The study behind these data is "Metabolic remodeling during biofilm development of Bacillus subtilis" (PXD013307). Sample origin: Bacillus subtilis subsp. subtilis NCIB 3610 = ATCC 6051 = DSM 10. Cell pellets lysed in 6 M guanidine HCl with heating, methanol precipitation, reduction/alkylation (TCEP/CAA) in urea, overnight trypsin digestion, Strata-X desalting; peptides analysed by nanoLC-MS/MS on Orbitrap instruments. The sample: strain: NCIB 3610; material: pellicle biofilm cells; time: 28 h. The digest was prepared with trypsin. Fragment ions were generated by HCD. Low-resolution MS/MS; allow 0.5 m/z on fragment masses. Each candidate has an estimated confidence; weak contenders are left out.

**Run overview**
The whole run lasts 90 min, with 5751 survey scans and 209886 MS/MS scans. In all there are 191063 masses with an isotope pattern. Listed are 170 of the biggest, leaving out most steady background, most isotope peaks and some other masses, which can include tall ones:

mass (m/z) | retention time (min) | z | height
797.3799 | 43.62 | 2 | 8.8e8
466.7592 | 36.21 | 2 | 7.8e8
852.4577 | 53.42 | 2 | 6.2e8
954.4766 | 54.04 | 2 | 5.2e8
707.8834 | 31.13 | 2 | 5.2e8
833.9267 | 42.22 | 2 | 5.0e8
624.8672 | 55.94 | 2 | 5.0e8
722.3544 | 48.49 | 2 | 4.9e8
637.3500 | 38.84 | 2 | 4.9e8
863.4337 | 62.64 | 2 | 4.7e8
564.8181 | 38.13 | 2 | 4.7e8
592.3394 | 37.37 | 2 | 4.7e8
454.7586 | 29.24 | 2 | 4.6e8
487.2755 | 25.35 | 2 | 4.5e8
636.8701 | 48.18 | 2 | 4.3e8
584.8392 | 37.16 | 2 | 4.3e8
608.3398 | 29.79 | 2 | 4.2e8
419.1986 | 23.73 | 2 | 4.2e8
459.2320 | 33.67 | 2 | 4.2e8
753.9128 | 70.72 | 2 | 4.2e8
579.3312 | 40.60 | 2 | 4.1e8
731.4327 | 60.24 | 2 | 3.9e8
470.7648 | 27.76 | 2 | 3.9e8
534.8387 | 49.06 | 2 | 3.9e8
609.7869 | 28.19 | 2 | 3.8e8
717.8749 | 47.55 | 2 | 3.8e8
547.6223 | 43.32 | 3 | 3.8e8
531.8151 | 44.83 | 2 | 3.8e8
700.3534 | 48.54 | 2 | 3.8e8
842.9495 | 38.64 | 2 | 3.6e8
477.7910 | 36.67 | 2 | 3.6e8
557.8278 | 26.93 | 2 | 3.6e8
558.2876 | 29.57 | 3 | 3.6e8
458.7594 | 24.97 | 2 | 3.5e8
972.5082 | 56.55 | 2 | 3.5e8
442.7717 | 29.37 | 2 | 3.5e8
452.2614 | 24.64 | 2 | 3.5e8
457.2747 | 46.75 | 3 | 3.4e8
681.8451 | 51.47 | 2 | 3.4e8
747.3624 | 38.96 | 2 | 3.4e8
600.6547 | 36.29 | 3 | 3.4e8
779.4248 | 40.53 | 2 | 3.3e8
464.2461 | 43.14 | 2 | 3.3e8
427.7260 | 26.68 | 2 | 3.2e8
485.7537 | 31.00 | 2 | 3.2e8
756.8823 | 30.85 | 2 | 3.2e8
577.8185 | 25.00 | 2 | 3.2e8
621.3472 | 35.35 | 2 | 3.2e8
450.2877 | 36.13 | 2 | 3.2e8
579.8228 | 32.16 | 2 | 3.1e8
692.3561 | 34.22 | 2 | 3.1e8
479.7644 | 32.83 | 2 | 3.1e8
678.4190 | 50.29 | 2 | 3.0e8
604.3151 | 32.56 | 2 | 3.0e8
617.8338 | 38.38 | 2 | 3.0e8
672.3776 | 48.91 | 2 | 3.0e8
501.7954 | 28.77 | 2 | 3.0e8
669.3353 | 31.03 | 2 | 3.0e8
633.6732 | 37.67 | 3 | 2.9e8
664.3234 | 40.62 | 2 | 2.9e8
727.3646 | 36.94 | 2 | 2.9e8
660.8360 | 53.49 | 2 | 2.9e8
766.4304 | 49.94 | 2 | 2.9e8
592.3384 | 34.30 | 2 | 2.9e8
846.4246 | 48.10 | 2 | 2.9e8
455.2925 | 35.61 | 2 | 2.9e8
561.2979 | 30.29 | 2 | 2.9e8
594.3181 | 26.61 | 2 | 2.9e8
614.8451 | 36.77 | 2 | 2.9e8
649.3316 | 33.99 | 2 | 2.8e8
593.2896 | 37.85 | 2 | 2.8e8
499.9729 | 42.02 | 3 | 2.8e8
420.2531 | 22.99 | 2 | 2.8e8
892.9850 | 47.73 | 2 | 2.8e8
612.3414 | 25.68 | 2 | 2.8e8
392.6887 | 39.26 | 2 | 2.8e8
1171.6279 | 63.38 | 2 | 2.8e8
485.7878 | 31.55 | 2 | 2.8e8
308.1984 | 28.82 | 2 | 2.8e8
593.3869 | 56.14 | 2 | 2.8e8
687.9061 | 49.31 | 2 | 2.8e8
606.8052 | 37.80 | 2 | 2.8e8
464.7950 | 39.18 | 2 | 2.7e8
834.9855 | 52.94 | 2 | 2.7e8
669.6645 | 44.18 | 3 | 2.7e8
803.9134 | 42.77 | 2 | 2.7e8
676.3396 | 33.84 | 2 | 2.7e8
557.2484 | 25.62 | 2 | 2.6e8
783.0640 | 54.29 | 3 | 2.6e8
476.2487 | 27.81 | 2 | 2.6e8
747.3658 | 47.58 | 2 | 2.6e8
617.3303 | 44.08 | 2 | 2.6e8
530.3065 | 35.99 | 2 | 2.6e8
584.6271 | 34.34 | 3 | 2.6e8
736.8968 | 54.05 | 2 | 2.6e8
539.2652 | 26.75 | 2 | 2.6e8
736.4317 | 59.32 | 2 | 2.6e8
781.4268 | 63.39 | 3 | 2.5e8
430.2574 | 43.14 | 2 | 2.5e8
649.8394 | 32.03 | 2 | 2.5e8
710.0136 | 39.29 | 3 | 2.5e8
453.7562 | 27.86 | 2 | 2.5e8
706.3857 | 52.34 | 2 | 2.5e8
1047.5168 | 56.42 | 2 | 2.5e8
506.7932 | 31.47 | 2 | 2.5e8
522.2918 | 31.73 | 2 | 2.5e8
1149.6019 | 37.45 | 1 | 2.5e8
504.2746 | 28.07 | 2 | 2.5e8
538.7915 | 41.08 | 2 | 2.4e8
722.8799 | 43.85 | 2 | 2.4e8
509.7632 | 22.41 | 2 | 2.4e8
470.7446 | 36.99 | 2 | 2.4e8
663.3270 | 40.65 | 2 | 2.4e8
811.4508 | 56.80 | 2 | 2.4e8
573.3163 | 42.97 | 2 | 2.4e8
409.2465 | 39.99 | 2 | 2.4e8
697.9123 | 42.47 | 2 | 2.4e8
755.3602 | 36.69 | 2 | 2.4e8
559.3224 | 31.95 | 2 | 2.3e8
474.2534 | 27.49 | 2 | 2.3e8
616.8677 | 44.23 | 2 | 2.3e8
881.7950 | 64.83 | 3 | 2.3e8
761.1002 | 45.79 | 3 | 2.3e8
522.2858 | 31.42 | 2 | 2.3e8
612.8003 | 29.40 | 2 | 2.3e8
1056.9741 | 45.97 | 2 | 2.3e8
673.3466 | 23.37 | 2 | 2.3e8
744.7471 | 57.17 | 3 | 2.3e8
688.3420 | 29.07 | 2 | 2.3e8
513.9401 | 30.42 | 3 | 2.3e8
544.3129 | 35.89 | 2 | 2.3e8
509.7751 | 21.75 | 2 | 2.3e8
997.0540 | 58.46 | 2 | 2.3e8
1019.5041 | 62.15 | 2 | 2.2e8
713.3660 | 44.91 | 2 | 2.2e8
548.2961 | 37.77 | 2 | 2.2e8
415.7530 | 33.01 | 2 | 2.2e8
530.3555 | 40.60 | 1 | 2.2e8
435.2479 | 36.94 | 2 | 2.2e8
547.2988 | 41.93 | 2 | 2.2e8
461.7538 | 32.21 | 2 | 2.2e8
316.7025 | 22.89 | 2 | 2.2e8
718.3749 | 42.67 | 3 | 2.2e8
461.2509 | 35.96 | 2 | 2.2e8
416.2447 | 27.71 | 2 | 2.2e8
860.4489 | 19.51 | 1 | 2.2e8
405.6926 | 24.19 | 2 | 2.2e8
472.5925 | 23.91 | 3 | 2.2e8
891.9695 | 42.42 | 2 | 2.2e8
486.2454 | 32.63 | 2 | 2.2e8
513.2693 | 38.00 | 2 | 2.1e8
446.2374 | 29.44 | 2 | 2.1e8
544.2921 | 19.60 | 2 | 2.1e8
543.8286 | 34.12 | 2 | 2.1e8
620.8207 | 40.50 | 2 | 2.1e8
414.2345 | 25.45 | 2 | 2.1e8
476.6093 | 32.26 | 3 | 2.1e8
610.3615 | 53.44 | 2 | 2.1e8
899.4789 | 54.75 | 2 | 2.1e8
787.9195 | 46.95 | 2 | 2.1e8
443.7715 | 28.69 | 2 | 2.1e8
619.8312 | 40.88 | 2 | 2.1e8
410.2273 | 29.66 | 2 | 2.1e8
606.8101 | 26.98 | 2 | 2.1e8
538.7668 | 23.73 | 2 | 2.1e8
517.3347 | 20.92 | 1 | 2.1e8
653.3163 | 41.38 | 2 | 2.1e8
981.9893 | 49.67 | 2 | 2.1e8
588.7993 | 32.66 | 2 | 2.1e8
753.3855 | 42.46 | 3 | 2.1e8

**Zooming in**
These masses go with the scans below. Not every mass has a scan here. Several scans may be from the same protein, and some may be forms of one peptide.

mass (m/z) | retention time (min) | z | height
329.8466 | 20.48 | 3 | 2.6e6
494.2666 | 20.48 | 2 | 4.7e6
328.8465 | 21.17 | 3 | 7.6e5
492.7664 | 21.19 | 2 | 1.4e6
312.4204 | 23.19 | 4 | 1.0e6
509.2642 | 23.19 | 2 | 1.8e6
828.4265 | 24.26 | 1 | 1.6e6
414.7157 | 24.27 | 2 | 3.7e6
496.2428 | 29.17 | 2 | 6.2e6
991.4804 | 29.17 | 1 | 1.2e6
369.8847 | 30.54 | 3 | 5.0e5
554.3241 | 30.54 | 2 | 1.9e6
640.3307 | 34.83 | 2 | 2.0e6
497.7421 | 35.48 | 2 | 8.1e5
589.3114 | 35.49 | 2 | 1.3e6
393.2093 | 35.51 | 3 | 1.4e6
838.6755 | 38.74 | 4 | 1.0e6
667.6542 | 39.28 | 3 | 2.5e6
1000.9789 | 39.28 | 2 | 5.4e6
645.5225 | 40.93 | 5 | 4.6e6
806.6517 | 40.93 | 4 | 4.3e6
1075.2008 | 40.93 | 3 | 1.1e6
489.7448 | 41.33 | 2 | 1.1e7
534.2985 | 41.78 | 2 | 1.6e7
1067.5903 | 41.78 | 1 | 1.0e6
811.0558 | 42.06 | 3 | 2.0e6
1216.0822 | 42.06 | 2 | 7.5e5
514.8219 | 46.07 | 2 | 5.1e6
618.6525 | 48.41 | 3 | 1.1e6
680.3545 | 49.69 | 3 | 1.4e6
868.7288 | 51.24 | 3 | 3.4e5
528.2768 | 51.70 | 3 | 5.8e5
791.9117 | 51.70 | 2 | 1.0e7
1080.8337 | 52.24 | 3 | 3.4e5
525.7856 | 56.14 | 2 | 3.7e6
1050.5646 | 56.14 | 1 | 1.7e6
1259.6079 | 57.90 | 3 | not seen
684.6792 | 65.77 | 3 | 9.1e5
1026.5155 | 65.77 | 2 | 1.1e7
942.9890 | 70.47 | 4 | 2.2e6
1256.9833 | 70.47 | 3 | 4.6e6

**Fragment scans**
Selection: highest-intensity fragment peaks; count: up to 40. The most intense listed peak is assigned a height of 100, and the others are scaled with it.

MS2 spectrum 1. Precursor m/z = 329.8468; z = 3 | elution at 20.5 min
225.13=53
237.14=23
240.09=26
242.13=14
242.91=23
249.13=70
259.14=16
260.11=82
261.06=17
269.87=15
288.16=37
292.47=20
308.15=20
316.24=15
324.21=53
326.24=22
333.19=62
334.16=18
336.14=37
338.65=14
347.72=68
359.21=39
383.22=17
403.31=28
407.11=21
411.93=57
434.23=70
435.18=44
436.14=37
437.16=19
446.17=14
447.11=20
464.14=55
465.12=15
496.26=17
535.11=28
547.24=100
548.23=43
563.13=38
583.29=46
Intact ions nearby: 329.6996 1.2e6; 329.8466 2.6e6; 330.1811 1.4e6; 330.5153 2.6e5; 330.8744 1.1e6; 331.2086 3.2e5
Top hit: FEQSHVLK (probable)
From: L-glutamine--4-(methylsulfanyl)-2-oxobutanoate aminotransferase (mtnE, O31665)
Fragment assignments: 242.13 [y2-H2O], 249.13 [a2 or y4^2], 259.14 [b2-H2O], 260.11 [y2], 292.47 [y5^2], 359.21 [y3], 496.26 [y4], 583.29 [y5]

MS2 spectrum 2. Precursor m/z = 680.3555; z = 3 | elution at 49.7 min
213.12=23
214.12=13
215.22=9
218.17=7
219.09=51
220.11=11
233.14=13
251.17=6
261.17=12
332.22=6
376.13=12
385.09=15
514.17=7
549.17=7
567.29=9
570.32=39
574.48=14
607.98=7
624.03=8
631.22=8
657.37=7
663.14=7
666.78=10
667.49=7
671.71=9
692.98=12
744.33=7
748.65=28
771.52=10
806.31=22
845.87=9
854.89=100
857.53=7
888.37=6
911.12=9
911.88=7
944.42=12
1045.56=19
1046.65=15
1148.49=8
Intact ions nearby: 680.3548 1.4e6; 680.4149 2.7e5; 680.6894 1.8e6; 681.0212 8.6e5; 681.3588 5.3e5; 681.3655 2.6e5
Top hit: AFLPDYSSITAEIREQAK (secure)
From: L-glutamine--4-(methylsulfanyl)-2-oxobutanoate aminotransferase (mtnE, O31665)
Fragment assignments: 218.17 [y2], 219.09 [b2], 332.22 [b3], 514.17 [y9-H2O^2], 570.32 [y15^3], 607.98 [y16^3], 631.22 [y5], 666.78 [y12^2], 744.33 [y6], 748.65 [y13^2], 806.31 [y14^2], 845.87 [y15-NH3^2 or y15-H2O^2], 854.89 [y15^2], 911.12 [y16^2], 944.42 [y8], 1045.56 [y9], 1046.65 [y9 isotope], 1148.49 [b11-H2O]

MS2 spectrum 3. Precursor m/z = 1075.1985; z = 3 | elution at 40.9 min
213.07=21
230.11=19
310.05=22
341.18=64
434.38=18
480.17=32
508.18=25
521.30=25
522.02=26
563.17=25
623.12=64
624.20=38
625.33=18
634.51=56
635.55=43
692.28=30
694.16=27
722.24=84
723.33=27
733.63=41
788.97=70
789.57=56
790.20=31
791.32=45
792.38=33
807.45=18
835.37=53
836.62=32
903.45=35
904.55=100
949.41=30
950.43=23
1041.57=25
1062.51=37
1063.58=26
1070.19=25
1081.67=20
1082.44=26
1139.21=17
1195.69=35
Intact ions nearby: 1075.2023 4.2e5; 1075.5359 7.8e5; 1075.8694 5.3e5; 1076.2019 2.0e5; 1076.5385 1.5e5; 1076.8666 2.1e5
Top hit: LAEGHDVINLGQGNPDQPTPEHIVEEMKR (secure)
From: L-glutamine--4-(methylsulfanyl)-2-oxobutanoate aminotransferase (mtnE, O31665)
Fragment assignments: 434.38 [y3], 508.18 [b5], 521.30 [y8^2], 563.17 [y4], 623.12 [b6], 634.51 [y10^2], 692.28 [y5], 722.24 [b7], 723.33 [b7 isotope], 791.32 [y6], 835.37 [b8], 903.45 [y15^2], 904.55 [y7], 949.41 [b9], 950.43 [b9 isotope], 1041.57 [y8], 1062.51 [b10], 1063.58 [b10 isotope], 1081.67 [y19^2]

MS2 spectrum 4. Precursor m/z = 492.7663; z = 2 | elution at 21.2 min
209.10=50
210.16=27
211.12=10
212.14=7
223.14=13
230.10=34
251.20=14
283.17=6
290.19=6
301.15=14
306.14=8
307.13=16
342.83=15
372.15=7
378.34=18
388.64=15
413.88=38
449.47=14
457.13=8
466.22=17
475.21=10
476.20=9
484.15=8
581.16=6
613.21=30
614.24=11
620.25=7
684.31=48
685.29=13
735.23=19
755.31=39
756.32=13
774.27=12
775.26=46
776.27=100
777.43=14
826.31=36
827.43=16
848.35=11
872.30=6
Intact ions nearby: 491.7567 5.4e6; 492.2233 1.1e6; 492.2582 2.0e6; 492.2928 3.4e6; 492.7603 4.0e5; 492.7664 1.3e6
Top hit: SAAAAFYKR (secure)
From: L-glutamine--4-(methylsulfanyl)-2-oxobutanoate aminotransferase (mtnE, O31665)
Fragment assignments: 230.10 [b3], 283.17 [b4-H2O], 301.15 [b4], 307.13 [y4^2], 342.83 [y5^2], 372.15 [b5], 378.34 [y6^2], 413.88 [y7^2], 449.47 [y8^2], 466.22 [y3], 613.21 [y4], 614.24 [y4 isotope], 684.31 [y5], 685.29 [y5 isotope], 755.31 [y6], 756.32 [y6 isotope], 826.31 [y7], 827.43 [y7 isotope]

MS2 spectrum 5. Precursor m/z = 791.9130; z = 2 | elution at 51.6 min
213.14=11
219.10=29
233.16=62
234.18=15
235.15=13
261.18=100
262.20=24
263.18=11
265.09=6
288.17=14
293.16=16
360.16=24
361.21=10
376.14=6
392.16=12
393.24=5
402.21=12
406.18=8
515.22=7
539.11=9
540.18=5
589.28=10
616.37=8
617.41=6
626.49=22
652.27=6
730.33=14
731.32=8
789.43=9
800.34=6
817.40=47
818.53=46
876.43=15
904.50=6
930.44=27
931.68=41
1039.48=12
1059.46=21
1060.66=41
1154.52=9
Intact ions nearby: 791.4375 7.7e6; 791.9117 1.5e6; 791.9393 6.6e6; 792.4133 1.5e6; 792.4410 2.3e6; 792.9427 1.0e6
Relative to scan 2, this peptide measures about 456.23 Da lighter. The peaks in common include scan 2's b2. Moved by the same mass, divided by the ion's charge: scan 2's y6 to 288.17 (y2 here), y9 to 589.28 (y5 here), y15^2 to 626.49 (y11^2 here).
Top hit: AFLPDYSSITAEIR (probable)
From: L-glutamine--4-(methylsulfanyl)-2-oxobutanoate aminotransferase (mtnE, O31665)
Fragment assignments: 219.10 [b2], 288.17 [y2], 589.28 [y5], 626.49 [y11^2], 789.43 [y7], 876.43 [y8], 1039.48 [y9], 1154.52 [y10]

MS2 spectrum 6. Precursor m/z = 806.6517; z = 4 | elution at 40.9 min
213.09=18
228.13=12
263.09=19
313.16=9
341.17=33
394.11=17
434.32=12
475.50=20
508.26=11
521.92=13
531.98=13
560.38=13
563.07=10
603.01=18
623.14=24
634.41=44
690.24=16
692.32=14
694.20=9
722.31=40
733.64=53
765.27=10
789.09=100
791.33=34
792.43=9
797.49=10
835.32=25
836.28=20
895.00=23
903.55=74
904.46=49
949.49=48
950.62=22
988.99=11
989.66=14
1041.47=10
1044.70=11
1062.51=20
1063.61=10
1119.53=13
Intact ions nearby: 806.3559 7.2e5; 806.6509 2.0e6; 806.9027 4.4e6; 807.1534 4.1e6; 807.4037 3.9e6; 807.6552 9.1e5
The same neutral mass as scan 3, in a different charge state and at about the same time. Shared peaks include scan 3's b10, y3, y5, y6, y7, y8, y10^2 and y15^2.
Top hit: LAEGHDVINLGQGNPDQPTPEHIVEEMKR (secure)
From: L-glutamine--4-(methylsulfanyl)-2-oxobutanoate aminotransferase (mtnE, O31665)
Fragment assignments: 434.32 [y3], 475.50 [b9^2], 508.26 [b5], 531.98 [b10^2], 560.38 [b11^2], 623.14 [b6], 634.41 [y10^2], 692.32 [y5], 722.31 [b7], 733.64 [y12^2], 791.33 [y6], 792.43 [y6 isotope], 835.32 [b8], 903.55 [y15^2], 904.46 [y7], 949.49 [b9], 950.62 [b9 isotope], 988.99 [y17^2], 1041.47 [y8], 1062.51 [b10], 1063.61 [b10 isotope], 1119.53 [b11]

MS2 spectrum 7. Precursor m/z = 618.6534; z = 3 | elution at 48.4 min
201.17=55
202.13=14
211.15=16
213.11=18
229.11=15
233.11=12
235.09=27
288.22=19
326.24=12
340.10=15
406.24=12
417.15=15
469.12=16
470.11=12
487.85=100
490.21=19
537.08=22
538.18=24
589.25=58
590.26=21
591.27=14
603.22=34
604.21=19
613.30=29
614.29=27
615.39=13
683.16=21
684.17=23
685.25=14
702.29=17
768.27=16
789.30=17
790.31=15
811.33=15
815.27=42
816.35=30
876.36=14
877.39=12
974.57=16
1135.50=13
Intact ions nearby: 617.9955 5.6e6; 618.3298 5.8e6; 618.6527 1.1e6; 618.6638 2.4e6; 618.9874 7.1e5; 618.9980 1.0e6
Against scan 5, the neutral mass is about 271.13 Da heavier. Recurring here: scan 5's y2, y5, y7 and y8.
Top hit: DRAFLPDYSSITAEIR (secure)
From: L-glutamine--4-(methylsulfanyl)-2-oxobutanoate aminotransferase (mtnE, O31665)
Fragment assignments: 288.22 [y2], 417.15 [y3], 490.21 [b4 or b8^2], 589.25 [y5], 590.26 [y5 isotope], 603.22 [b5], 683.16 [y12^2 or b6-NH3], 684.17 [b12^2 or y6-H2O], 702.29 [y6], 789.30 [y7], 815.27 [b7], 876.36 [y8]

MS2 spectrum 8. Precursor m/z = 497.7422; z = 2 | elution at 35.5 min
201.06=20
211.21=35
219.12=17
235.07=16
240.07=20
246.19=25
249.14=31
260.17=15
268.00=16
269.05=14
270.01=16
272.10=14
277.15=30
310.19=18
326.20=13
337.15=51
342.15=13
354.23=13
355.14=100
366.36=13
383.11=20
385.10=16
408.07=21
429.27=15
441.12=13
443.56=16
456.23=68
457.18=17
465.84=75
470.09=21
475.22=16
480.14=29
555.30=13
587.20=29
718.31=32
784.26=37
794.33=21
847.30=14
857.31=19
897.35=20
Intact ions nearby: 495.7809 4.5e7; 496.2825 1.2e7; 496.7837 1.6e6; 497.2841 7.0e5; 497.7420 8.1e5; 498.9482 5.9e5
Top hit: M(ox)EMMPLVK (secure)
From: L-glutamine--4-(methylsulfanyl)-2-oxobutanoate aminotransferase (mtnE, O31665)
Fragment assignments: 246.19 [y2], 249.14 [a2], 277.15 [b2], 342.15 [y3-NH3], 408.07 [b3], 456.23 [y4], 457.18 [y4 isotope], 587.20 [y5], 718.31 [y6], 847.30 [y7]

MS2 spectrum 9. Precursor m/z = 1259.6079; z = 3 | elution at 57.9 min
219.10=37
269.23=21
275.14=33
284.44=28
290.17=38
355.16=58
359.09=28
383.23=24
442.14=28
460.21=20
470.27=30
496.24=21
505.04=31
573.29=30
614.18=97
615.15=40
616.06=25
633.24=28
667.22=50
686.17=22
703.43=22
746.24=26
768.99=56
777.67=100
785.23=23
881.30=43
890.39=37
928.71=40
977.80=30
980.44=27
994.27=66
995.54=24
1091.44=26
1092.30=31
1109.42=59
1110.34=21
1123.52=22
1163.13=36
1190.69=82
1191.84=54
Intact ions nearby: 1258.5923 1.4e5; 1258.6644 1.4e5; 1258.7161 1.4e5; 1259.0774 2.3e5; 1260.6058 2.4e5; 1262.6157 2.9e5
Top hit: FAAENGIC(cam)VVHDFAYGAVGFDGC(cam)KPLSFLQTEGAK as its M+1 isotope (probable)
From: L-glutamine--4-(methylsulfanyl)-2-oxobutanoate aminotransferase (mtnE, O31665)
Fragment assignments: 219.10 [b2], 275.14 [y3], 290.17 [b3], 633.24 [y6], 703.43 [b7], 746.24 [y7], 977.80 [y18^2], 980.44 [y9], 1091.44 [b30^3], 1123.52 [y21^2], 1163.13 [y32^3], 1190.69 [y11], 1191.84 [y11 isotope]

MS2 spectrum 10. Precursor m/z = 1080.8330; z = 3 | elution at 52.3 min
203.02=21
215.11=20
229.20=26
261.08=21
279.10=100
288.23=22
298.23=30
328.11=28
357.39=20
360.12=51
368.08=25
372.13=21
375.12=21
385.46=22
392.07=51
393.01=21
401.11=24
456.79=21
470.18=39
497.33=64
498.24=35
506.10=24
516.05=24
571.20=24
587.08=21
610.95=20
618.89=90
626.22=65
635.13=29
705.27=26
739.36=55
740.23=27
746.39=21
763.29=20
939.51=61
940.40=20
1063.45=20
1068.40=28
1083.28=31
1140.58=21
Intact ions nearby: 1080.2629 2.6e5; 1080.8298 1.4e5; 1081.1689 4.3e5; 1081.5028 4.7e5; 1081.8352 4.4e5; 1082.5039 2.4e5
Top hit: M(ox)MLNEQQADGDIDILEGDPAESIIEHANR (uncertain) or MM(ox)LNEQQADGDIDILEGDPAESIIEHANR (uncertain)
From: Stress response protein NhaX (nhaX, O07552)
Fragment assignments for the leading candidate: 261.08 [b2-H2O], 279.10 [b2], 360.12 [y3], 392.07 [b3], 470.18 [y8^2], 497.33 [y4], 506.10 [b4], 618.89 [y11^2], 626.22 [y5], 635.13 [b5], 705.27 [y13^2], 739.36 [y6], 740.23 [y6 isotope], 763.29 [b6], 939.51 [y8], 940.40 [y8 isotope], 1068.40 [y9]

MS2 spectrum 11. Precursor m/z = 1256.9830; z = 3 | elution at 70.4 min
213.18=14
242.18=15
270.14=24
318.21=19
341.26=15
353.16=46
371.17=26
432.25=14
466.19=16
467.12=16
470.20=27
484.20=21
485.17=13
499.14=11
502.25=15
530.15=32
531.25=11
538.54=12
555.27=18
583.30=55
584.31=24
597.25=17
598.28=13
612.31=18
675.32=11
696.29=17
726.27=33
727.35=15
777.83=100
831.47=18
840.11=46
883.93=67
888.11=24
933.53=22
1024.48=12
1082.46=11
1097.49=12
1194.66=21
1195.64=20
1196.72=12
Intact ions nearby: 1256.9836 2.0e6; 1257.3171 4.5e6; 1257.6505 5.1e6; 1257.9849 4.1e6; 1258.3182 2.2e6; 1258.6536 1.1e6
Top hit: AGLVELPQC(cam)LLNPGDTILVPDPGYPDYWSGVTLAK (probable)
From: L-glutamine--4-(methylsulfanyl)-2-oxobutanoate aminotransferase (mtnE, O31665)
Fragment assignments: 242.18 [b3], 341.26 [b4], 432.25 [y4], 470.20 [b5], 555.27 [a6], 583.30 [b6], 584.31 [b6 isotope], 675.32 [y7], 777.83 [y14^2], 840.11 [b16^2], 883.93 [y16^2], 1024.48 [y9], 1194.66 [b11]

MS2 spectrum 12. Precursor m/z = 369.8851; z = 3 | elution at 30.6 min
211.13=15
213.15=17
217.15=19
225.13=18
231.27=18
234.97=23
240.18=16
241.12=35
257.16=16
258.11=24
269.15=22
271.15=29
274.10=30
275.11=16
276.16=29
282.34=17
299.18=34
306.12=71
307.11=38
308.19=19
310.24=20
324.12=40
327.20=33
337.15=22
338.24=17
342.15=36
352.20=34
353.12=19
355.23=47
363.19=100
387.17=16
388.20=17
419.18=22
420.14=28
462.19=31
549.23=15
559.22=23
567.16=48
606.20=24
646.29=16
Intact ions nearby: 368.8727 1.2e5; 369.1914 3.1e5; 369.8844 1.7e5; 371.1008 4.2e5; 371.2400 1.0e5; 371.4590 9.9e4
Top hit: KLIFGSVSEK (secure)
From: Stress response protein NhaX (nhaX, O07552)
Fragment assignments: 225.13 [b2-NH3], 258.11 [y2-H2O], 271.15 [b5-H2O^2], 276.16 [y2], 324.12 [b6^2], 327.20 [a3], 355.23 [b3], 363.19 [y3], 462.19 [y4], 549.23 [y5], 559.22 [b5], 606.20 [y6], 646.29 [b6]

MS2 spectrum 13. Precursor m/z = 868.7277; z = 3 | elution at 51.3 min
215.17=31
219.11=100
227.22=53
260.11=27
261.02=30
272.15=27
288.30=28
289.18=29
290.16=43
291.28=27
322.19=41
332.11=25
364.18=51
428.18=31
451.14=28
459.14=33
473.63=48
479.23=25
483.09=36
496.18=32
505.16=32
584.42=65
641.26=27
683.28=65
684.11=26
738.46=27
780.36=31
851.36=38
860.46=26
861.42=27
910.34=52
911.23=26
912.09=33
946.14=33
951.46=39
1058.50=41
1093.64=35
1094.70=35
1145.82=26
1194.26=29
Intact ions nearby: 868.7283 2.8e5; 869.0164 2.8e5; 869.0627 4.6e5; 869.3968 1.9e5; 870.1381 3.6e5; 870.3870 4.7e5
Top hit: FAAENGIC(cam)VVHDFAYGAVGFDGC(cam)K (probable)
From: L-glutamine--4-(methylsulfanyl)-2-oxobutanoate aminotransferase (mtnE, O31665)
Fragment assignments: 219.11 [b2], 272.15 [b3-H2O], 289.18 [y2-H2O], 290.16 [b3], 364.18 [y3], 479.23 [y4], 683.28 [y6], 684.11 [y6 isotope], 910.34 [y9], 911.23 [y9 isotope], 912.09 [b17^2], 951.46 [y17^2], 1093.64 [y20^2]

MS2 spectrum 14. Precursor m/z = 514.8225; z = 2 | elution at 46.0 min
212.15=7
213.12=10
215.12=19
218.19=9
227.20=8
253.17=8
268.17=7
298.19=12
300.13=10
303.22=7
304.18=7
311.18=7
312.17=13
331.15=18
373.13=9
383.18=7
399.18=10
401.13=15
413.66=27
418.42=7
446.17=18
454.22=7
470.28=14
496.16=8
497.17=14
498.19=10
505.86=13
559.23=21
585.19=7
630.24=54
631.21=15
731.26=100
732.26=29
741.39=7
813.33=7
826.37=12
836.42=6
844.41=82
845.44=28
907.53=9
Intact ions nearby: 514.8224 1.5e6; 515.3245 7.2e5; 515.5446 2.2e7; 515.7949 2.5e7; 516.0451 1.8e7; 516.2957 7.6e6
Top hit: ALLTAIDLAK (secure)
From: Stress response protein NhaX (nhaX, O07552)
Fragment assignments: 218.19 [y2], 298.19 [b3], 331.15 [y3], 399.18 [b4], 446.17 [y4], 470.28 [b5], 505.86 [precursor-H2O^2], 559.23 [y5], 630.24 [y6], 631.21 [y6 isotope], 731.26 [y7], 732.26 [y7 isotope], 844.41 [y8], 845.44 [y8 isotope]

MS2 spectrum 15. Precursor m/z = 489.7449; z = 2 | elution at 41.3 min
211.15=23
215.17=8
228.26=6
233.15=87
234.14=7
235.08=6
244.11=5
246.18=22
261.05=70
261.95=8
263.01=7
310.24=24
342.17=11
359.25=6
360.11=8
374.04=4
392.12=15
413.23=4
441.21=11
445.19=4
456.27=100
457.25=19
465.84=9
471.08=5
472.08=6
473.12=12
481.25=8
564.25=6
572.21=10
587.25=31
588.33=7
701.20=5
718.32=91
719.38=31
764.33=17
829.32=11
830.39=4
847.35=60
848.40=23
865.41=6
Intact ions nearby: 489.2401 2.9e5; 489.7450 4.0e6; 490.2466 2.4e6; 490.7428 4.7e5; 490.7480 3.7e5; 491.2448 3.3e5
Compared with scan 8, the neutral mass is about 15.99 Da lighter. Shared peaks include that scan's y2, y4, y5, y6 and y7. Shifted by that mass: that scan's b2 to 261.05, b3 to 392.12.
Top hit: MEMMPLVK (secure)
From: L-glutamine--4-(methylsulfanyl)-2-oxobutanoate aminotransferase (mtnE, O31665)
Fragment assignments: 233.15 [a2], 246.18 [y2], 261.05 [b2], 342.17 [y3-NH3], 359.25 [y3], 374.04 [b3-H2O], 392.12 [b3], 456.27 [y4], 457.25 [y4 isotope], 587.25 [y5], 588.33 [y5 isotope], 718.32 [y6], 719.38 [y6 isotope], 829.32 [y7-H2O], 847.35 [y7], 848.40 [y7 isotope]

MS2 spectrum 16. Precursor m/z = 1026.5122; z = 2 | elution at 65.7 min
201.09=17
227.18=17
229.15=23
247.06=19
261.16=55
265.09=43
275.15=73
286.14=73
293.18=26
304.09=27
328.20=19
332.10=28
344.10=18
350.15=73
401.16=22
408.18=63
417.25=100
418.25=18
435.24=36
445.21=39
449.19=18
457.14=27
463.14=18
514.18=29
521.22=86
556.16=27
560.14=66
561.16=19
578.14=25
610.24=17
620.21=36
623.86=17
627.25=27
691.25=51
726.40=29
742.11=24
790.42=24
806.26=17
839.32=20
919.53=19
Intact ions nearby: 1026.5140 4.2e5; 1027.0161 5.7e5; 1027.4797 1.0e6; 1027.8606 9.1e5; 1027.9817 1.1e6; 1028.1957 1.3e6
Top hit: EYGIDLDPETEVAVLFGGK (secure)
From: L-glutamine--4-(methylsulfanyl)-2-oxobutanoate aminotransferase (mtnE, O31665)
Fragment assignments: 261.16 [y3], 265.09 [a2], 275.15 [b2-H2O], 293.18 [b2], 332.10 [b3-H2O], 350.15 [b3], 408.18 [y4], 445.21 [b4-H2O], 463.14 [b4], 521.22 [y5], 560.14 [b5-H2O], 561.16 [b5-H2O isotope], 578.14 [b5], 620.21 [y6], 623.86 [y12^2], 691.25 [y7 or b6], 790.42 [y8], 806.26 [b7], 919.53 [y9]

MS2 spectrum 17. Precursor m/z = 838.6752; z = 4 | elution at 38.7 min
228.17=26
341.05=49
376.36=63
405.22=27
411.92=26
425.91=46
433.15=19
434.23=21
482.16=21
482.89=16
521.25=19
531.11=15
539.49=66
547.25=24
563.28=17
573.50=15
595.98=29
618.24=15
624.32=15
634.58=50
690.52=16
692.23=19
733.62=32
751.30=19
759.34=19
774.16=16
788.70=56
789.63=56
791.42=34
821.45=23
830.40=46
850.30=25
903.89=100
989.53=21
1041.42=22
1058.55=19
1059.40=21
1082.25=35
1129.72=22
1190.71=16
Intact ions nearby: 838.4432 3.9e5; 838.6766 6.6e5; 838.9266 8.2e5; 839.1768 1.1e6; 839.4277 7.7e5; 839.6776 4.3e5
Relative to scan 6, the neutral mass is about 128.09 Da heavier. Shared peaks include that scan's y3, y5, y6, y8, y12^2 and y15^2. Moved by the same mass, divided by the ion's charge: scan 6's b6 to 751.30 (b7 here), b7 to 850.30 (b8 here), b9^2 to 539.49 (b10^2 here), b10 to 1190.71 (b11 here), b10^2 to 595.98 (b11^2 here).
Top hit: KLAEGHDVINLGQGNPDQPTPEHIVEEMKR (secure)
From: L-glutamine--4-(methylsulfanyl)-2-oxobutanoate aminotransferase (mtnE, O31665)
Fragment assignments: 376.36 [b7^2], 425.91 [b8^2], 434.23 [y3], 482.16 [b5-NH3 or b9^2], 521.25 [y8^2], 539.49 [b10^2], 563.28 [y4], 595.98 [b11^2], 618.24 [b6-H2O], 624.32 [b12^2], 692.23 [y5], 733.62 [y12^2], 751.30 [b7], 759.34 [y20^3], 774.16 [b15^2], 791.42 [y6], 850.30 [b8], 903.89 [y15^2], 1041.42 [y8], 1059.40 [b10-H2O], 1190.71 [b11]

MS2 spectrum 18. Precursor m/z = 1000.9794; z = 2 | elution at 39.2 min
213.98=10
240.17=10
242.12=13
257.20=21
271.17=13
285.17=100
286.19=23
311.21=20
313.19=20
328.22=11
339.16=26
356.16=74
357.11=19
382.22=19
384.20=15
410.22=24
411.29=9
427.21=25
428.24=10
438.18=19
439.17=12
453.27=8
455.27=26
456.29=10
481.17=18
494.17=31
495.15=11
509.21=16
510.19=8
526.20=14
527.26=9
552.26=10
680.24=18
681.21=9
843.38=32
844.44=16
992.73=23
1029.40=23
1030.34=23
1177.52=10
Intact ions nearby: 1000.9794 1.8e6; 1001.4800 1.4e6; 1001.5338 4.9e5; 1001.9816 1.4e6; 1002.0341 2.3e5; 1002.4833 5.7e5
Top hit: ANVAVAAGNGFGEYGEGYVR (probable)
From: L-glutamine--4-(methylsulfanyl)-2-oxobutanoate aminotransferase (mtnE, O31665)
Fragment assignments: 257.20 [a3 or y2-NH3], 285.17 [b3], 328.22 [a4], 339.16 [b4-NH3], 356.16 [b4], 357.11 [b4 isotope], 427.21 [a5], 438.18 [b5-NH3], 455.27 [b5], 456.29 [b5 isotope], 494.17 [y4], 495.15 [y4 isotope], 509.21 [b6-NH3], 526.20 [b6], 680.24 [y6], 681.21 [y6 isotope], 843.38 [y7], 844.44 [y7 isotope], 1029.40 [y9]

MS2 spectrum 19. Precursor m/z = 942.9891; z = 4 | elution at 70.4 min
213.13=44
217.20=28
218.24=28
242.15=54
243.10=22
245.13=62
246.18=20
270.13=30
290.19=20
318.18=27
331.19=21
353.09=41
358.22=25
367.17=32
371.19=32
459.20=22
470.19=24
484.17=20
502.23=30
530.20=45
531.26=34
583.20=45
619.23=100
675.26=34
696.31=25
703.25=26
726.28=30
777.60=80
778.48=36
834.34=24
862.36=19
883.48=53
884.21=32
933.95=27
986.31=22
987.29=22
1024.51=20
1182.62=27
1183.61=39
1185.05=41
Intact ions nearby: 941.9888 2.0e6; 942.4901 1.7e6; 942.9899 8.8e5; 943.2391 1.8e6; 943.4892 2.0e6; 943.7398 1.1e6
The same neutral mass as scan 11, in a different charge state and at about the same time. The peaks in common include scan 11's b3, b5, b6, y7, y9, y14^2 and y16^2.
Top hit: AGLVELPQC(cam)LLNPGDTILVPDPGYPDYWSGVTLAK (probable)
From: L-glutamine--4-(methylsulfanyl)-2-oxobutanoate aminotransferase (mtnE, O31665)
Fragment assignments: 218.24 [y2], 242.15 [b3], 331.19 [y3], 470.19 [b5], 583.20 [b6], 675.26 [y7], 777.60 [y14^2], 883.48 [y16^2], 1024.51 [y9], 1182.62 [y22^2]

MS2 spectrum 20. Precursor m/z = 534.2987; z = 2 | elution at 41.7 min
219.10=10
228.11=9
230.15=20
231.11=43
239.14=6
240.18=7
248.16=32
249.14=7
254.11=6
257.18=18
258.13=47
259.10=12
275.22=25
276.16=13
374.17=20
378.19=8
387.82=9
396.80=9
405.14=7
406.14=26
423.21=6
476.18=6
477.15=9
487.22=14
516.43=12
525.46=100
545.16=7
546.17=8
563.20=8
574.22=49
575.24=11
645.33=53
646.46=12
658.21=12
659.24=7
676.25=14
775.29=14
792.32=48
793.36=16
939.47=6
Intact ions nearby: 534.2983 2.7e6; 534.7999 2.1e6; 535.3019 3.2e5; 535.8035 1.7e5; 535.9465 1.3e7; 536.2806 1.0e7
Top hit: QFFASLVQK (secure)
From: L-glutamine--4-(methylsulfanyl)-2-oxobutanoate aminotransferase (mtnE, O31665)
Fragment assignments: 248.16 [a2], 257.18 [y2-H2O], 258.13 [b2-H2O or y2-NH3], 275.22 [y2], 374.17 [y3], 387.82 [y7-H2O^2], 396.80 [y7^2], 405.14 [b3-H2O], 406.14 [b3-NH3], 423.21 [b3], 476.18 [b4-H2O], 477.15 [b4-NH3], 487.22 [y4], 525.46 [precursor-H2O^2], 563.20 [b5-H2O], 574.22 [y5], 575.24 [y5 isotope], 645.33 [y6], 646.46 [y6 isotope], 676.25 [b6-H2O], 775.29 [b7-H2O or y7-NH3], 792.32 [y7], 939.47 [y8]

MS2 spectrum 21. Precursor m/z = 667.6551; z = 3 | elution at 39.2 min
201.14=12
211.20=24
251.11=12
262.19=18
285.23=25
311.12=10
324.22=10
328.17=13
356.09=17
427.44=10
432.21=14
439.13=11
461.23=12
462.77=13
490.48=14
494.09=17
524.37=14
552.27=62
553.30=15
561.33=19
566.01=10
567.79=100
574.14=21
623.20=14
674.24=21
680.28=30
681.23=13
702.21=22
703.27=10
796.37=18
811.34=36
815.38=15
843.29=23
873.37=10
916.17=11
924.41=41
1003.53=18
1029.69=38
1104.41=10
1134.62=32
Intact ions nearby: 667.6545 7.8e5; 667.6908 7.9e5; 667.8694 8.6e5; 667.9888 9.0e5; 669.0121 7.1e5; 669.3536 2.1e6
The same neutral mass as scan 18, at another charge and at about the same time. Recurring here: that scan's b3, b4, y4, y6 and y7.
Top hit: ANVAVAAGNGFGEYGEGYVR (probable)
From: L-glutamine--4-(methylsulfanyl)-2-oxobutanoate aminotransferase (mtnE, O31665)
Fragment assignments: 285.23 [b3], 356.09 [b4], 494.09 [y4], 623.20 [y5], 674.24 [y12^2], 680.28 [y6], 681.23 [y6 isotope], 843.29 [y7], 1029.69 [y9 or b12]

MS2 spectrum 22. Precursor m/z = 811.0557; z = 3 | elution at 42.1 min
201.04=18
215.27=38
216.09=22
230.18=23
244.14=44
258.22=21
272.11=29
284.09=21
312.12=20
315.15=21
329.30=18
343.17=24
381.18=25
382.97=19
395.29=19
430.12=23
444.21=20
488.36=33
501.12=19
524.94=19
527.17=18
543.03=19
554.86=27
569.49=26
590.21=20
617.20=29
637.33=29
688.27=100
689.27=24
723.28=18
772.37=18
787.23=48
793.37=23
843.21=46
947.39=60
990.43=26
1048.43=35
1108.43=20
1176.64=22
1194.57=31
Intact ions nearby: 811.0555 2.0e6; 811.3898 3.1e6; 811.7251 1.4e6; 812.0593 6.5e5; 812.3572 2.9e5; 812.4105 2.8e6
Top hit: ATQEAAAEALLADQTC(cam)VAEQNAR (secure)
From: L-glutamine--4-(methylsulfanyl)-2-oxobutanoate aminotransferase (mtnE, O31665)
Fragment assignments: 284.09 [b3-NH3], 343.17 [y3-NH3], 430.12 [b4], 488.36 [y4], 501.12 [b5], 524.94 [y9^2], 617.20 [y5], 637.33 [y11-H2O^2], 688.27 [y6], 689.27 [y6 isotope], 772.37 [b8], 787.23 [y7], 843.21 [b9], 947.39 [y8], 1048.43 [y9]

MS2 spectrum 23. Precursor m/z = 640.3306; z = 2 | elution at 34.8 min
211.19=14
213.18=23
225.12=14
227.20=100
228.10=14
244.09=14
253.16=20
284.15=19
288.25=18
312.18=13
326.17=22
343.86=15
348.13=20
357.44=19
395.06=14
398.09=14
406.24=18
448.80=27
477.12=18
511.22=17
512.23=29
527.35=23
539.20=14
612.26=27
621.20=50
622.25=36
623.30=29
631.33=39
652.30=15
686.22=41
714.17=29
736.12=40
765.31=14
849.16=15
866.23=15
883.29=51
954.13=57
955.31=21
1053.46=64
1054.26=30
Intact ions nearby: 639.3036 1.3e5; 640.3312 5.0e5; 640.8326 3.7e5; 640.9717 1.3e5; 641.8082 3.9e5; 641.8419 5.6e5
Top hit: IIVAFDGSENSK (secure)
From: Stress response protein NhaX (nhaX, O07552)
Fragment assignments: 227.20 [b2], 326.17 [b3], 348.13 [y3], 477.12 [y4], 527.35 [y10^2], 621.20 [y6], 631.33 [precursor-H2O^2], 736.12 [y7], 866.23 [y8-NH3], 883.29 [y8], 1053.46 [y10], 1054.26 [y10 isotope]

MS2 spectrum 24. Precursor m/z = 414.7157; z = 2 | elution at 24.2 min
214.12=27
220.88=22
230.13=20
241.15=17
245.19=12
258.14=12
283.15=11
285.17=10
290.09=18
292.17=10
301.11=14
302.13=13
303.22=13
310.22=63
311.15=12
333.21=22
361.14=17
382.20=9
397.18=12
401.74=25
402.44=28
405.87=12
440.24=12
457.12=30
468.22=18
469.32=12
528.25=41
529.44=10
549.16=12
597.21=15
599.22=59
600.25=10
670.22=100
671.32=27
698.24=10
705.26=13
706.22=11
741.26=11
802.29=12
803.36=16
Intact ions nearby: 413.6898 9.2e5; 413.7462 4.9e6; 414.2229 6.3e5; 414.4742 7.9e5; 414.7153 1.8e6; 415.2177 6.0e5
Compared with scan 4, this peptide measures about 156.10 Da lighter. The peaks in common include that scan's b3 and b4. Shifted by that mass: scan 4's y3 to 310.22 (y2 here), y4 to 457.12 (y3 here), y5 to 528.25 (y4 here), y6 to 599.22 (y5 here), y7 to 670.22 (y6 here).
Top hit: SAAAAFYK (secure)
From: L-glutamine--4-(methylsulfanyl)-2-oxobutanoate aminotransferase (mtnE, O31665)
Fragment assignments: 230.13 [b3], 283.15 [b4-H2O], 292.17 [y2-H2O], 301.11 [b4], 310.22 [y2], 405.87 [precursor-H2O^2], 440.24 [y3-NH3], 457.12 [y3], 528.25 [y4], 529.44 [y4 isotope], 599.22 [y5], 600.25 [y5 isotope], 670.22 [y6], 671.32 [y6 isotope], 741.26 [y7]

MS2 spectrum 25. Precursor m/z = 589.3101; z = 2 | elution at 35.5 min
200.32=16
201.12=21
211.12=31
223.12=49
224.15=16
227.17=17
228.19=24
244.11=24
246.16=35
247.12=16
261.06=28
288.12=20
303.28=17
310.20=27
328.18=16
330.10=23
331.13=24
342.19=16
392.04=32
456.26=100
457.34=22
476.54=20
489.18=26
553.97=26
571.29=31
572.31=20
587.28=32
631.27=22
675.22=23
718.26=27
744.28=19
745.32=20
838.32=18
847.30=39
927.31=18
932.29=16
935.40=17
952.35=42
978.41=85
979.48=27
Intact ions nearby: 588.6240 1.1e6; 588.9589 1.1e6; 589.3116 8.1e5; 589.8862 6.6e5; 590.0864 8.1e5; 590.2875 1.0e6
Relative to scan 15, the neutral mass is about 199.13 Da heavier. The peaks in common include scan 15's y2, y4, y5, y6 and y7.
Top hit: AKMEMMPLVK (secure)
From: L-glutamine--4-(methylsulfanyl)-2-oxobutanoate aminotransferase (mtnE, O31665)
Fragment assignments: 228.19 [y2-H2O], 246.16 [y2], 331.13 [b3], 342.19 [y3-NH3], 456.26 [y4], 457.34 [y4 isotope], 553.97 [y9^2], 587.28 [y5], 718.26 [y6], 847.30 [y7], 932.29 [b8], 978.41 [y8], 979.48 [y8 isotope]

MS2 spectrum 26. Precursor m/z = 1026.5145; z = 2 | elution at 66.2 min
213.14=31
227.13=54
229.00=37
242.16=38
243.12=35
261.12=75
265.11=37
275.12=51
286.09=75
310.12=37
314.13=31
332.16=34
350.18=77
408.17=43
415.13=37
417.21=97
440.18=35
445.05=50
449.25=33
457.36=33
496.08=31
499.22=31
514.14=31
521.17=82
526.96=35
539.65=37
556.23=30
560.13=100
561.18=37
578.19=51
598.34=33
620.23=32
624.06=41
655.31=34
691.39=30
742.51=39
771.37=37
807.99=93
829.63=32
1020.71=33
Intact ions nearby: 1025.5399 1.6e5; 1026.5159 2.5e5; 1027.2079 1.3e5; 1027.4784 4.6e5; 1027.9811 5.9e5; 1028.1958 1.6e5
Same precursor as scan 16. Shared peaks include scan 16's b3, b5, y3, y4, y5, y6 and y12^2.
Top hit: EYGIDLDPETEVAVLFGGK (secure)
From: L-glutamine--4-(methylsulfanyl)-2-oxobutanoate aminotransferase (mtnE, O31665)
Fragment assignments: 261.12 [y3], 265.11 [a2], 350.18 [b3], 408.17 [y4], 521.17 [y5], 578.19 [b5], 620.23 [y6], 624.06 [y12^2], 691.39 [y7], 1020.71 [y10]

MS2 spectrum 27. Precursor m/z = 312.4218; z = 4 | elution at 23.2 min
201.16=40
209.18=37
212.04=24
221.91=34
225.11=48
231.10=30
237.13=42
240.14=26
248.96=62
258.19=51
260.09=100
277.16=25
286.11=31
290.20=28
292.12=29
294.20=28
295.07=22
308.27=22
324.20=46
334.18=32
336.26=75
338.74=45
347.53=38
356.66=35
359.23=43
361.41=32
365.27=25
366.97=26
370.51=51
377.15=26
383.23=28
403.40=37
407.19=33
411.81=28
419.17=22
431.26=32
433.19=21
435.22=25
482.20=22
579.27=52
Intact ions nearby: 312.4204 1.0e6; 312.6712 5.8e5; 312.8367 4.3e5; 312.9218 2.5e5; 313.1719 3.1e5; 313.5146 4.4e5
Top hit: MKFEQSHVLK (probable)
From: L-glutamine--4-(methylsulfanyl)-2-oxobutanoate aminotransferase (mtnE, O31665)
Fragment assignments: 260.09 [y2 or b2], 292.12 [y5^2], 308.27 [precursor-H2O^4], 356.66 [y6^2], 359.23 [y3], 407.19 [b3]

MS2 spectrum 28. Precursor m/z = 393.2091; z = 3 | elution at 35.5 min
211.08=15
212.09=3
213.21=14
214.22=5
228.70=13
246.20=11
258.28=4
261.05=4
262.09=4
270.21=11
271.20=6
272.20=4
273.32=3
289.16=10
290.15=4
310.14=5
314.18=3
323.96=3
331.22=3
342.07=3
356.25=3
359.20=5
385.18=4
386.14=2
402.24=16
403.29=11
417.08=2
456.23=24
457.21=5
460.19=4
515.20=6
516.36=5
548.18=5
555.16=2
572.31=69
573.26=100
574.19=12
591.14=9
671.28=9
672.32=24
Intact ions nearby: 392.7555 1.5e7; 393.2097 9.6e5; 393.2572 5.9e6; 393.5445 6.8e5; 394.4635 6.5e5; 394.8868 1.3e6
Same neutral mass as scan 25, at another charge and at about the same time. Shared peaks include that scan's b3, y2 and y4.
Top hit: AKMEMMPLVK (secure)
From: L-glutamine--4-(methylsulfanyl)-2-oxobutanoate aminotransferase (mtnE, O31665)
Fragment assignments: 228.70 [y4^2], 246.20 [y2], 331.22 [b3], 359.20 [y3], 456.23 [y4], 457.21 [y4 isotope], 460.19 [b4], 573.26 [b5-H2O], 574.19 [b5-H2O isotope], 591.14 [b5]

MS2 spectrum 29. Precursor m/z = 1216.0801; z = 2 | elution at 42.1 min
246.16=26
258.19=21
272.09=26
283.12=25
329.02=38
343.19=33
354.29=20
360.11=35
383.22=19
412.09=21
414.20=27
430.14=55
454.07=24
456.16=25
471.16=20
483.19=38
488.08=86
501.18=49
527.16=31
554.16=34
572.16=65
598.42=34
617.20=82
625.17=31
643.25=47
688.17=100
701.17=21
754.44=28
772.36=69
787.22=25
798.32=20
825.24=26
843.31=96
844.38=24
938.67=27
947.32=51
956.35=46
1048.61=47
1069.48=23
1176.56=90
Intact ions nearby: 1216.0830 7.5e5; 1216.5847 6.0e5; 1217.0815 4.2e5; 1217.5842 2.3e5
Same neutral mass as scan 22, in a different charge state and at about the same time. Shared peaks include that scan's b8, b9, y4, y5, y6, y7, y8 and y9.
Top hit: ATQEAAAEALLADQTC(cam)VAEQNAR (secure)
From: L-glutamine--4-(methylsulfanyl)-2-oxobutanoate aminotransferase (mtnE, O31665)
Fragment assignments: 246.16 [y2], 283.12 [b3-H2O], 360.11 [y3], 412.09 [b4-H2O], 430.14 [b4], 471.16 [y4-NH3], 483.19 [b5-H2O], 488.08 [y4], 501.18 [b5], 554.16 [b6-H2O], 572.16 [b6], 617.20 [y5], 625.17 [b7-H2O], 643.25 [b7], 688.17 [y6], 772.36 [b8], 787.22 [y7], 825.24 [b9-H2O], 843.31 [b9], 844.38 [b9 isotope], 947.32 [y8], 956.35 [b10], 1048.61 [y9], 1069.48 [b11], 1176.56 [y10]

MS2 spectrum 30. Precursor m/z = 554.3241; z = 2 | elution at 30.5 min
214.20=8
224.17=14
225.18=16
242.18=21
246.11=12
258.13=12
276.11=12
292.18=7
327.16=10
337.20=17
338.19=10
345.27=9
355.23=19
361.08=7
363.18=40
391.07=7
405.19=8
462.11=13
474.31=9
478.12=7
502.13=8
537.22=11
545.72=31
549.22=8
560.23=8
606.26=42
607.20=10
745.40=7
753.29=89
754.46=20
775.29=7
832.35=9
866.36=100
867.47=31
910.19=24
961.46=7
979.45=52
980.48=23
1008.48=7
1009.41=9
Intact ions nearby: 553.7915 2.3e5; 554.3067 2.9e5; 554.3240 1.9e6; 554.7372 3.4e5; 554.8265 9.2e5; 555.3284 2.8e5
Same neutral mass as scan 12, at another charge and at about the same time. Recurring here: scan 12's b3, y2, y3, y4, y5 and y6.
Top hit: KLIFGSVSEK (secure)
From: Stress response protein NhaX (nhaX, O07552)
Fragment assignments: 214.20 [a2], 224.17 [b2-H2O], 225.18 [b2-NH3], 242.18 [b2], 258.13 [y2-H2O], 276.11 [y2], 327.16 [a3], 337.20 [b3-H2O], 355.23 [b3], 363.18 [y3], 462.11 [y4], 474.31 [a4], 549.22 [y5], 606.26 [y6], 607.20 [y6 isotope], 745.40 [b7], 753.29 [y7], 754.46 [y7 isotope], 832.35 [b8], 866.36 [y8], 867.47 [y8 isotope], 979.45 [y9], 980.48 [y9 isotope]

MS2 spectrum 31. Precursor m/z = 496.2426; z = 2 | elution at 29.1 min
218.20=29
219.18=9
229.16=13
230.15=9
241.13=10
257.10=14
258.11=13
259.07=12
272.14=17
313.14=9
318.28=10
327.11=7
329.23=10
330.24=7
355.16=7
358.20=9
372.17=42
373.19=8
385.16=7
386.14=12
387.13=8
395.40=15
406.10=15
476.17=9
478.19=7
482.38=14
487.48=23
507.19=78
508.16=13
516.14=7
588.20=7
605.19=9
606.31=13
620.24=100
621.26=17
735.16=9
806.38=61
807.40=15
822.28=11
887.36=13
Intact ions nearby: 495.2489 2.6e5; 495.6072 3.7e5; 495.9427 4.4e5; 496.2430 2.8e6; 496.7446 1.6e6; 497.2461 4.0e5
Top hit: NAWITAC(cam)R (secure)
From: L-glutamine--4-(methylsulfanyl)-2-oxobutanoate aminotransferase (mtnE, O31665)
Fragment assignments: 355.16 [b3-NH3], 372.17 [b3], 373.19 [b3 isotope], 406.10 [y3], 487.48 [precursor-H2O^2], 507.19 [y4], 508.16 [y4 isotope], 620.24 [y5], 621.26 [y5 isotope], 806.38 [y6], 807.40 [y6 isotope]

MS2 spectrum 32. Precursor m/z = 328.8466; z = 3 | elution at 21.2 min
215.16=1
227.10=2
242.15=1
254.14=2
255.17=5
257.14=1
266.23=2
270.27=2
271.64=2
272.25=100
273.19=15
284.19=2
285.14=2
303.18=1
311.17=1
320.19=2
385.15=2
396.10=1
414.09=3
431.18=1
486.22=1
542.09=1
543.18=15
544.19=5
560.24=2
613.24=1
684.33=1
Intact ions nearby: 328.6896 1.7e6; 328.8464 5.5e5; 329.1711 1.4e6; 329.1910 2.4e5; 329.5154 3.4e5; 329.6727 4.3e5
Top hit: SAAAAFYKR (probable)
From: L-glutamine--4-(methylsulfanyl)-2-oxobutanoate aminotransferase (mtnE, O31665)
Fragment assignments: 285.14 [y2-H2O], 414.09 [y7^2]

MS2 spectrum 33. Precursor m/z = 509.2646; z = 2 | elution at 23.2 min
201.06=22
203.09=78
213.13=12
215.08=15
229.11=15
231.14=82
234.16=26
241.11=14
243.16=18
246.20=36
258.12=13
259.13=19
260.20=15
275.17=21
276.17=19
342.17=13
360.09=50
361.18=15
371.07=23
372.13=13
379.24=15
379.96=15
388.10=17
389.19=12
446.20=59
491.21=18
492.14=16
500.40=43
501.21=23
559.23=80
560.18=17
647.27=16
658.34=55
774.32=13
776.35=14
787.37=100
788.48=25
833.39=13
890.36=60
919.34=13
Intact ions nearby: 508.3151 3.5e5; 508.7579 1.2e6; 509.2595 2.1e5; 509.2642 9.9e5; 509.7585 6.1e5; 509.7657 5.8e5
Top hit: TEEVIAEAR (secure)
From: Stress response protein NhaX (nhaX, O07552)
Fragment assignments: 203.09 [a2], 213.13 [b2-H2O], 229.11 [y2-NH3], 231.14 [b2], 246.20 [y2], 342.17 [b3-H2O], 360.09 [b3], 361.18 [b3 isotope], 446.20 [y4], 500.40 [precursor-H2O^2], 559.23 [y5], 560.18 [y5 isotope], 658.34 [y6], 787.37 [y7], 788.48 [y7 isotope]

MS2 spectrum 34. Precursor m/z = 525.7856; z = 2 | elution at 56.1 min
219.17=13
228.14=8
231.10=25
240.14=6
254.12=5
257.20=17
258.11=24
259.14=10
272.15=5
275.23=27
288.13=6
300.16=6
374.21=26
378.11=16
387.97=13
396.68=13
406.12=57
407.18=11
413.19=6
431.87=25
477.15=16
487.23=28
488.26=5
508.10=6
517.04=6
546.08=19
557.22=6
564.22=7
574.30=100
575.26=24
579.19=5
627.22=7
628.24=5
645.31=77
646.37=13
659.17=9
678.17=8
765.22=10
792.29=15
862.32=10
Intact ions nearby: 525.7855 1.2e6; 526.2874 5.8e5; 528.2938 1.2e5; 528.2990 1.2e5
Relative to scan 20, this peptide measures about 17.03 Da lighter. Shared peaks include that scan's y2, y3, y4, y5, y6, y7 and y7^2. Moved by the same mass: that scan's b3 to 406.12.
Top hit: (pyro)-QFFASLVQK (secure)
From: L-glutamine--4-(methylsulfanyl)-2-oxobutanoate aminotransferase (mtnE, O31665)
Fragment assignments: 231.10 [a2], 257.20 [y2-H2O], 258.11 [y2-NH3], 275.23 [y2], 288.13 [y5^2], 374.21 [y3], 378.11 [a3], 396.68 [y7^2], 406.12 [b3], 407.18 [b3 isotope], 477.15 [b4], 487.23 [y4], 488.26 [y4 isotope], 546.08 [b5-H2O], 557.22 [y5-NH3], 564.22 [b5], 574.30 [y5], 575.26 [y5 isotope], 645.31 [y6], 646.37 [y6 isotope], 659.17 [b6-H2O], 792.29 [y7]

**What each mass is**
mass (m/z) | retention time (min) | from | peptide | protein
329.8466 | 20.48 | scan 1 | FEQSHVLK | mtnE
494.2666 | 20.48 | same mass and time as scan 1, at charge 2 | FEQSHVLK | mtnE
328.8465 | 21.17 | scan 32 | SAAAAFYKR | mtnE
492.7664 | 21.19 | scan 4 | SAAAAFYKR | mtnE
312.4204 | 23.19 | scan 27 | MKFEQSHVLK | mtnE
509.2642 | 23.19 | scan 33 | TEEVIAEAR | nhaX
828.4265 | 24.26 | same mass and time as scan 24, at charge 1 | SAAAAFYK | mtnE
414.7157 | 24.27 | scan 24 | SAAAAFYK | mtnE
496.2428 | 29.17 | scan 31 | NAWITAC(cam)R | mtnE
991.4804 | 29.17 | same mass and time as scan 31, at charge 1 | NAWITAC(cam)R | mtnE
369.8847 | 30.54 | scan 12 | KLIFGSVSEK | nhaX
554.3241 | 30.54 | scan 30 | KLIFGSVSEK | nhaX
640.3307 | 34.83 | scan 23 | IIVAFDGSENSK | nhaX
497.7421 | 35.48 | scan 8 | M(ox)EMMPLVK | mtnE
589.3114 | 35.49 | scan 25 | AKMEMMPLVK | mtnE
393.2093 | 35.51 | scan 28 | AKMEMMPLVK | mtnE
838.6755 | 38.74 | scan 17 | KLAEGHDVINLGQGNPDQPTPEHIVEEMKR | mtnE
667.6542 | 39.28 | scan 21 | ANVAVAAGNGFGEYGEGYVR | mtnE
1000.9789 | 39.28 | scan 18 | ANVAVAAGNGFGEYGEGYVR | mtnE
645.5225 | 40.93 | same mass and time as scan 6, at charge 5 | LAEGHDVINLGQGNPDQPTPEHIVEEMKR | mtnE
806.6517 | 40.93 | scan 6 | LAEGHDVINLGQGNPDQPTPEHIVEEMKR | mtnE
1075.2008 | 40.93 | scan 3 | LAEGHDVINLGQGNPDQPTPEHIVEEMKR | mtnE
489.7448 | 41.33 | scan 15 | MEMMPLVK | mtnE
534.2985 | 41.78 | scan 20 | QFFASLVQK | mtnE
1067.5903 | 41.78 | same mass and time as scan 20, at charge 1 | QFFASLVQK | mtnE
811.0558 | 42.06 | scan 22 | ATQEAAAEALLADQTC(cam)VAEQNAR | mtnE
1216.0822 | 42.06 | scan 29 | ATQEAAAEALLADQTC(cam)VAEQNAR | mtnE
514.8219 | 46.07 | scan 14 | ALLTAIDLAK | nhaX
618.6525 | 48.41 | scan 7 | DRAFLPDYSSITAEIR | mtnE
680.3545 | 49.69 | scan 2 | AFLPDYSSITAEIREQAK | mtnE
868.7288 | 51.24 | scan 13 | FAAENGIC(cam)VVHDFAYGAVGFDGC(cam)K | mtnE
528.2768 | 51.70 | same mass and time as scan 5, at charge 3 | AFLPDYSSITAEIR | mtnE
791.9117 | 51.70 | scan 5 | AFLPDYSSITAEIR | mtnE
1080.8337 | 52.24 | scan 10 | M(ox)MLNEQQADGDIDILEGDPAESIIEHANR (site uncertain) | nhaX
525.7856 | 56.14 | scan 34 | (pyro)-QFFASLVQK | mtnE
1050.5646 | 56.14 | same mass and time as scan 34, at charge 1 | (pyro)-QFFASLVQK | mtnE
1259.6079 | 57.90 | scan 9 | FAAENGIC(cam)VVHDFAYGAVGFDGC(cam)KPLSFLQTEGAK as its M+1 isotope | mtnE
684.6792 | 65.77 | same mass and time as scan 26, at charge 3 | EYGIDLDPETEVAVLFGGK | mtnE
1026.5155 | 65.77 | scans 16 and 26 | EYGIDLDPETEVAVLFGGK | mtnE
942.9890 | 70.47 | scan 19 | AGLVELPQC(cam)LLNPGDTILVPDPGYPDYWSGVTLAK | mtnE
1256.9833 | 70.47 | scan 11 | AGLVELPQC(cam)LLNPGDTILVPDPGYPDYWSGVTLAK | mtnE

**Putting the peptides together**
- Scans 1, 2, 3, 4, 5, 6, 7, 8, 9, 11, 13, 15, 16, 17, 18, 19, 20, 21, 22, 24, 25, 26, 27, 28, 29, 31, 32 and 34: 19 peptides of L-glutamine--4-(methylsulfanyl)-2-oxobutanoate aminotransferase (mtnE, O31665). These scans cover residues 1-10, 15-23, 27-56, 77-169, 195-229, 276-298, 304-311 and 347-366 of its 398 residues.
- Scans 10, 12, 14, 23, 30 and 33: 5 peptides of Stress response protein NhaX (nhaX, O07552). These scans cover residues 7-18, 20-29, 89-126 and 144-153 of its 166 residues.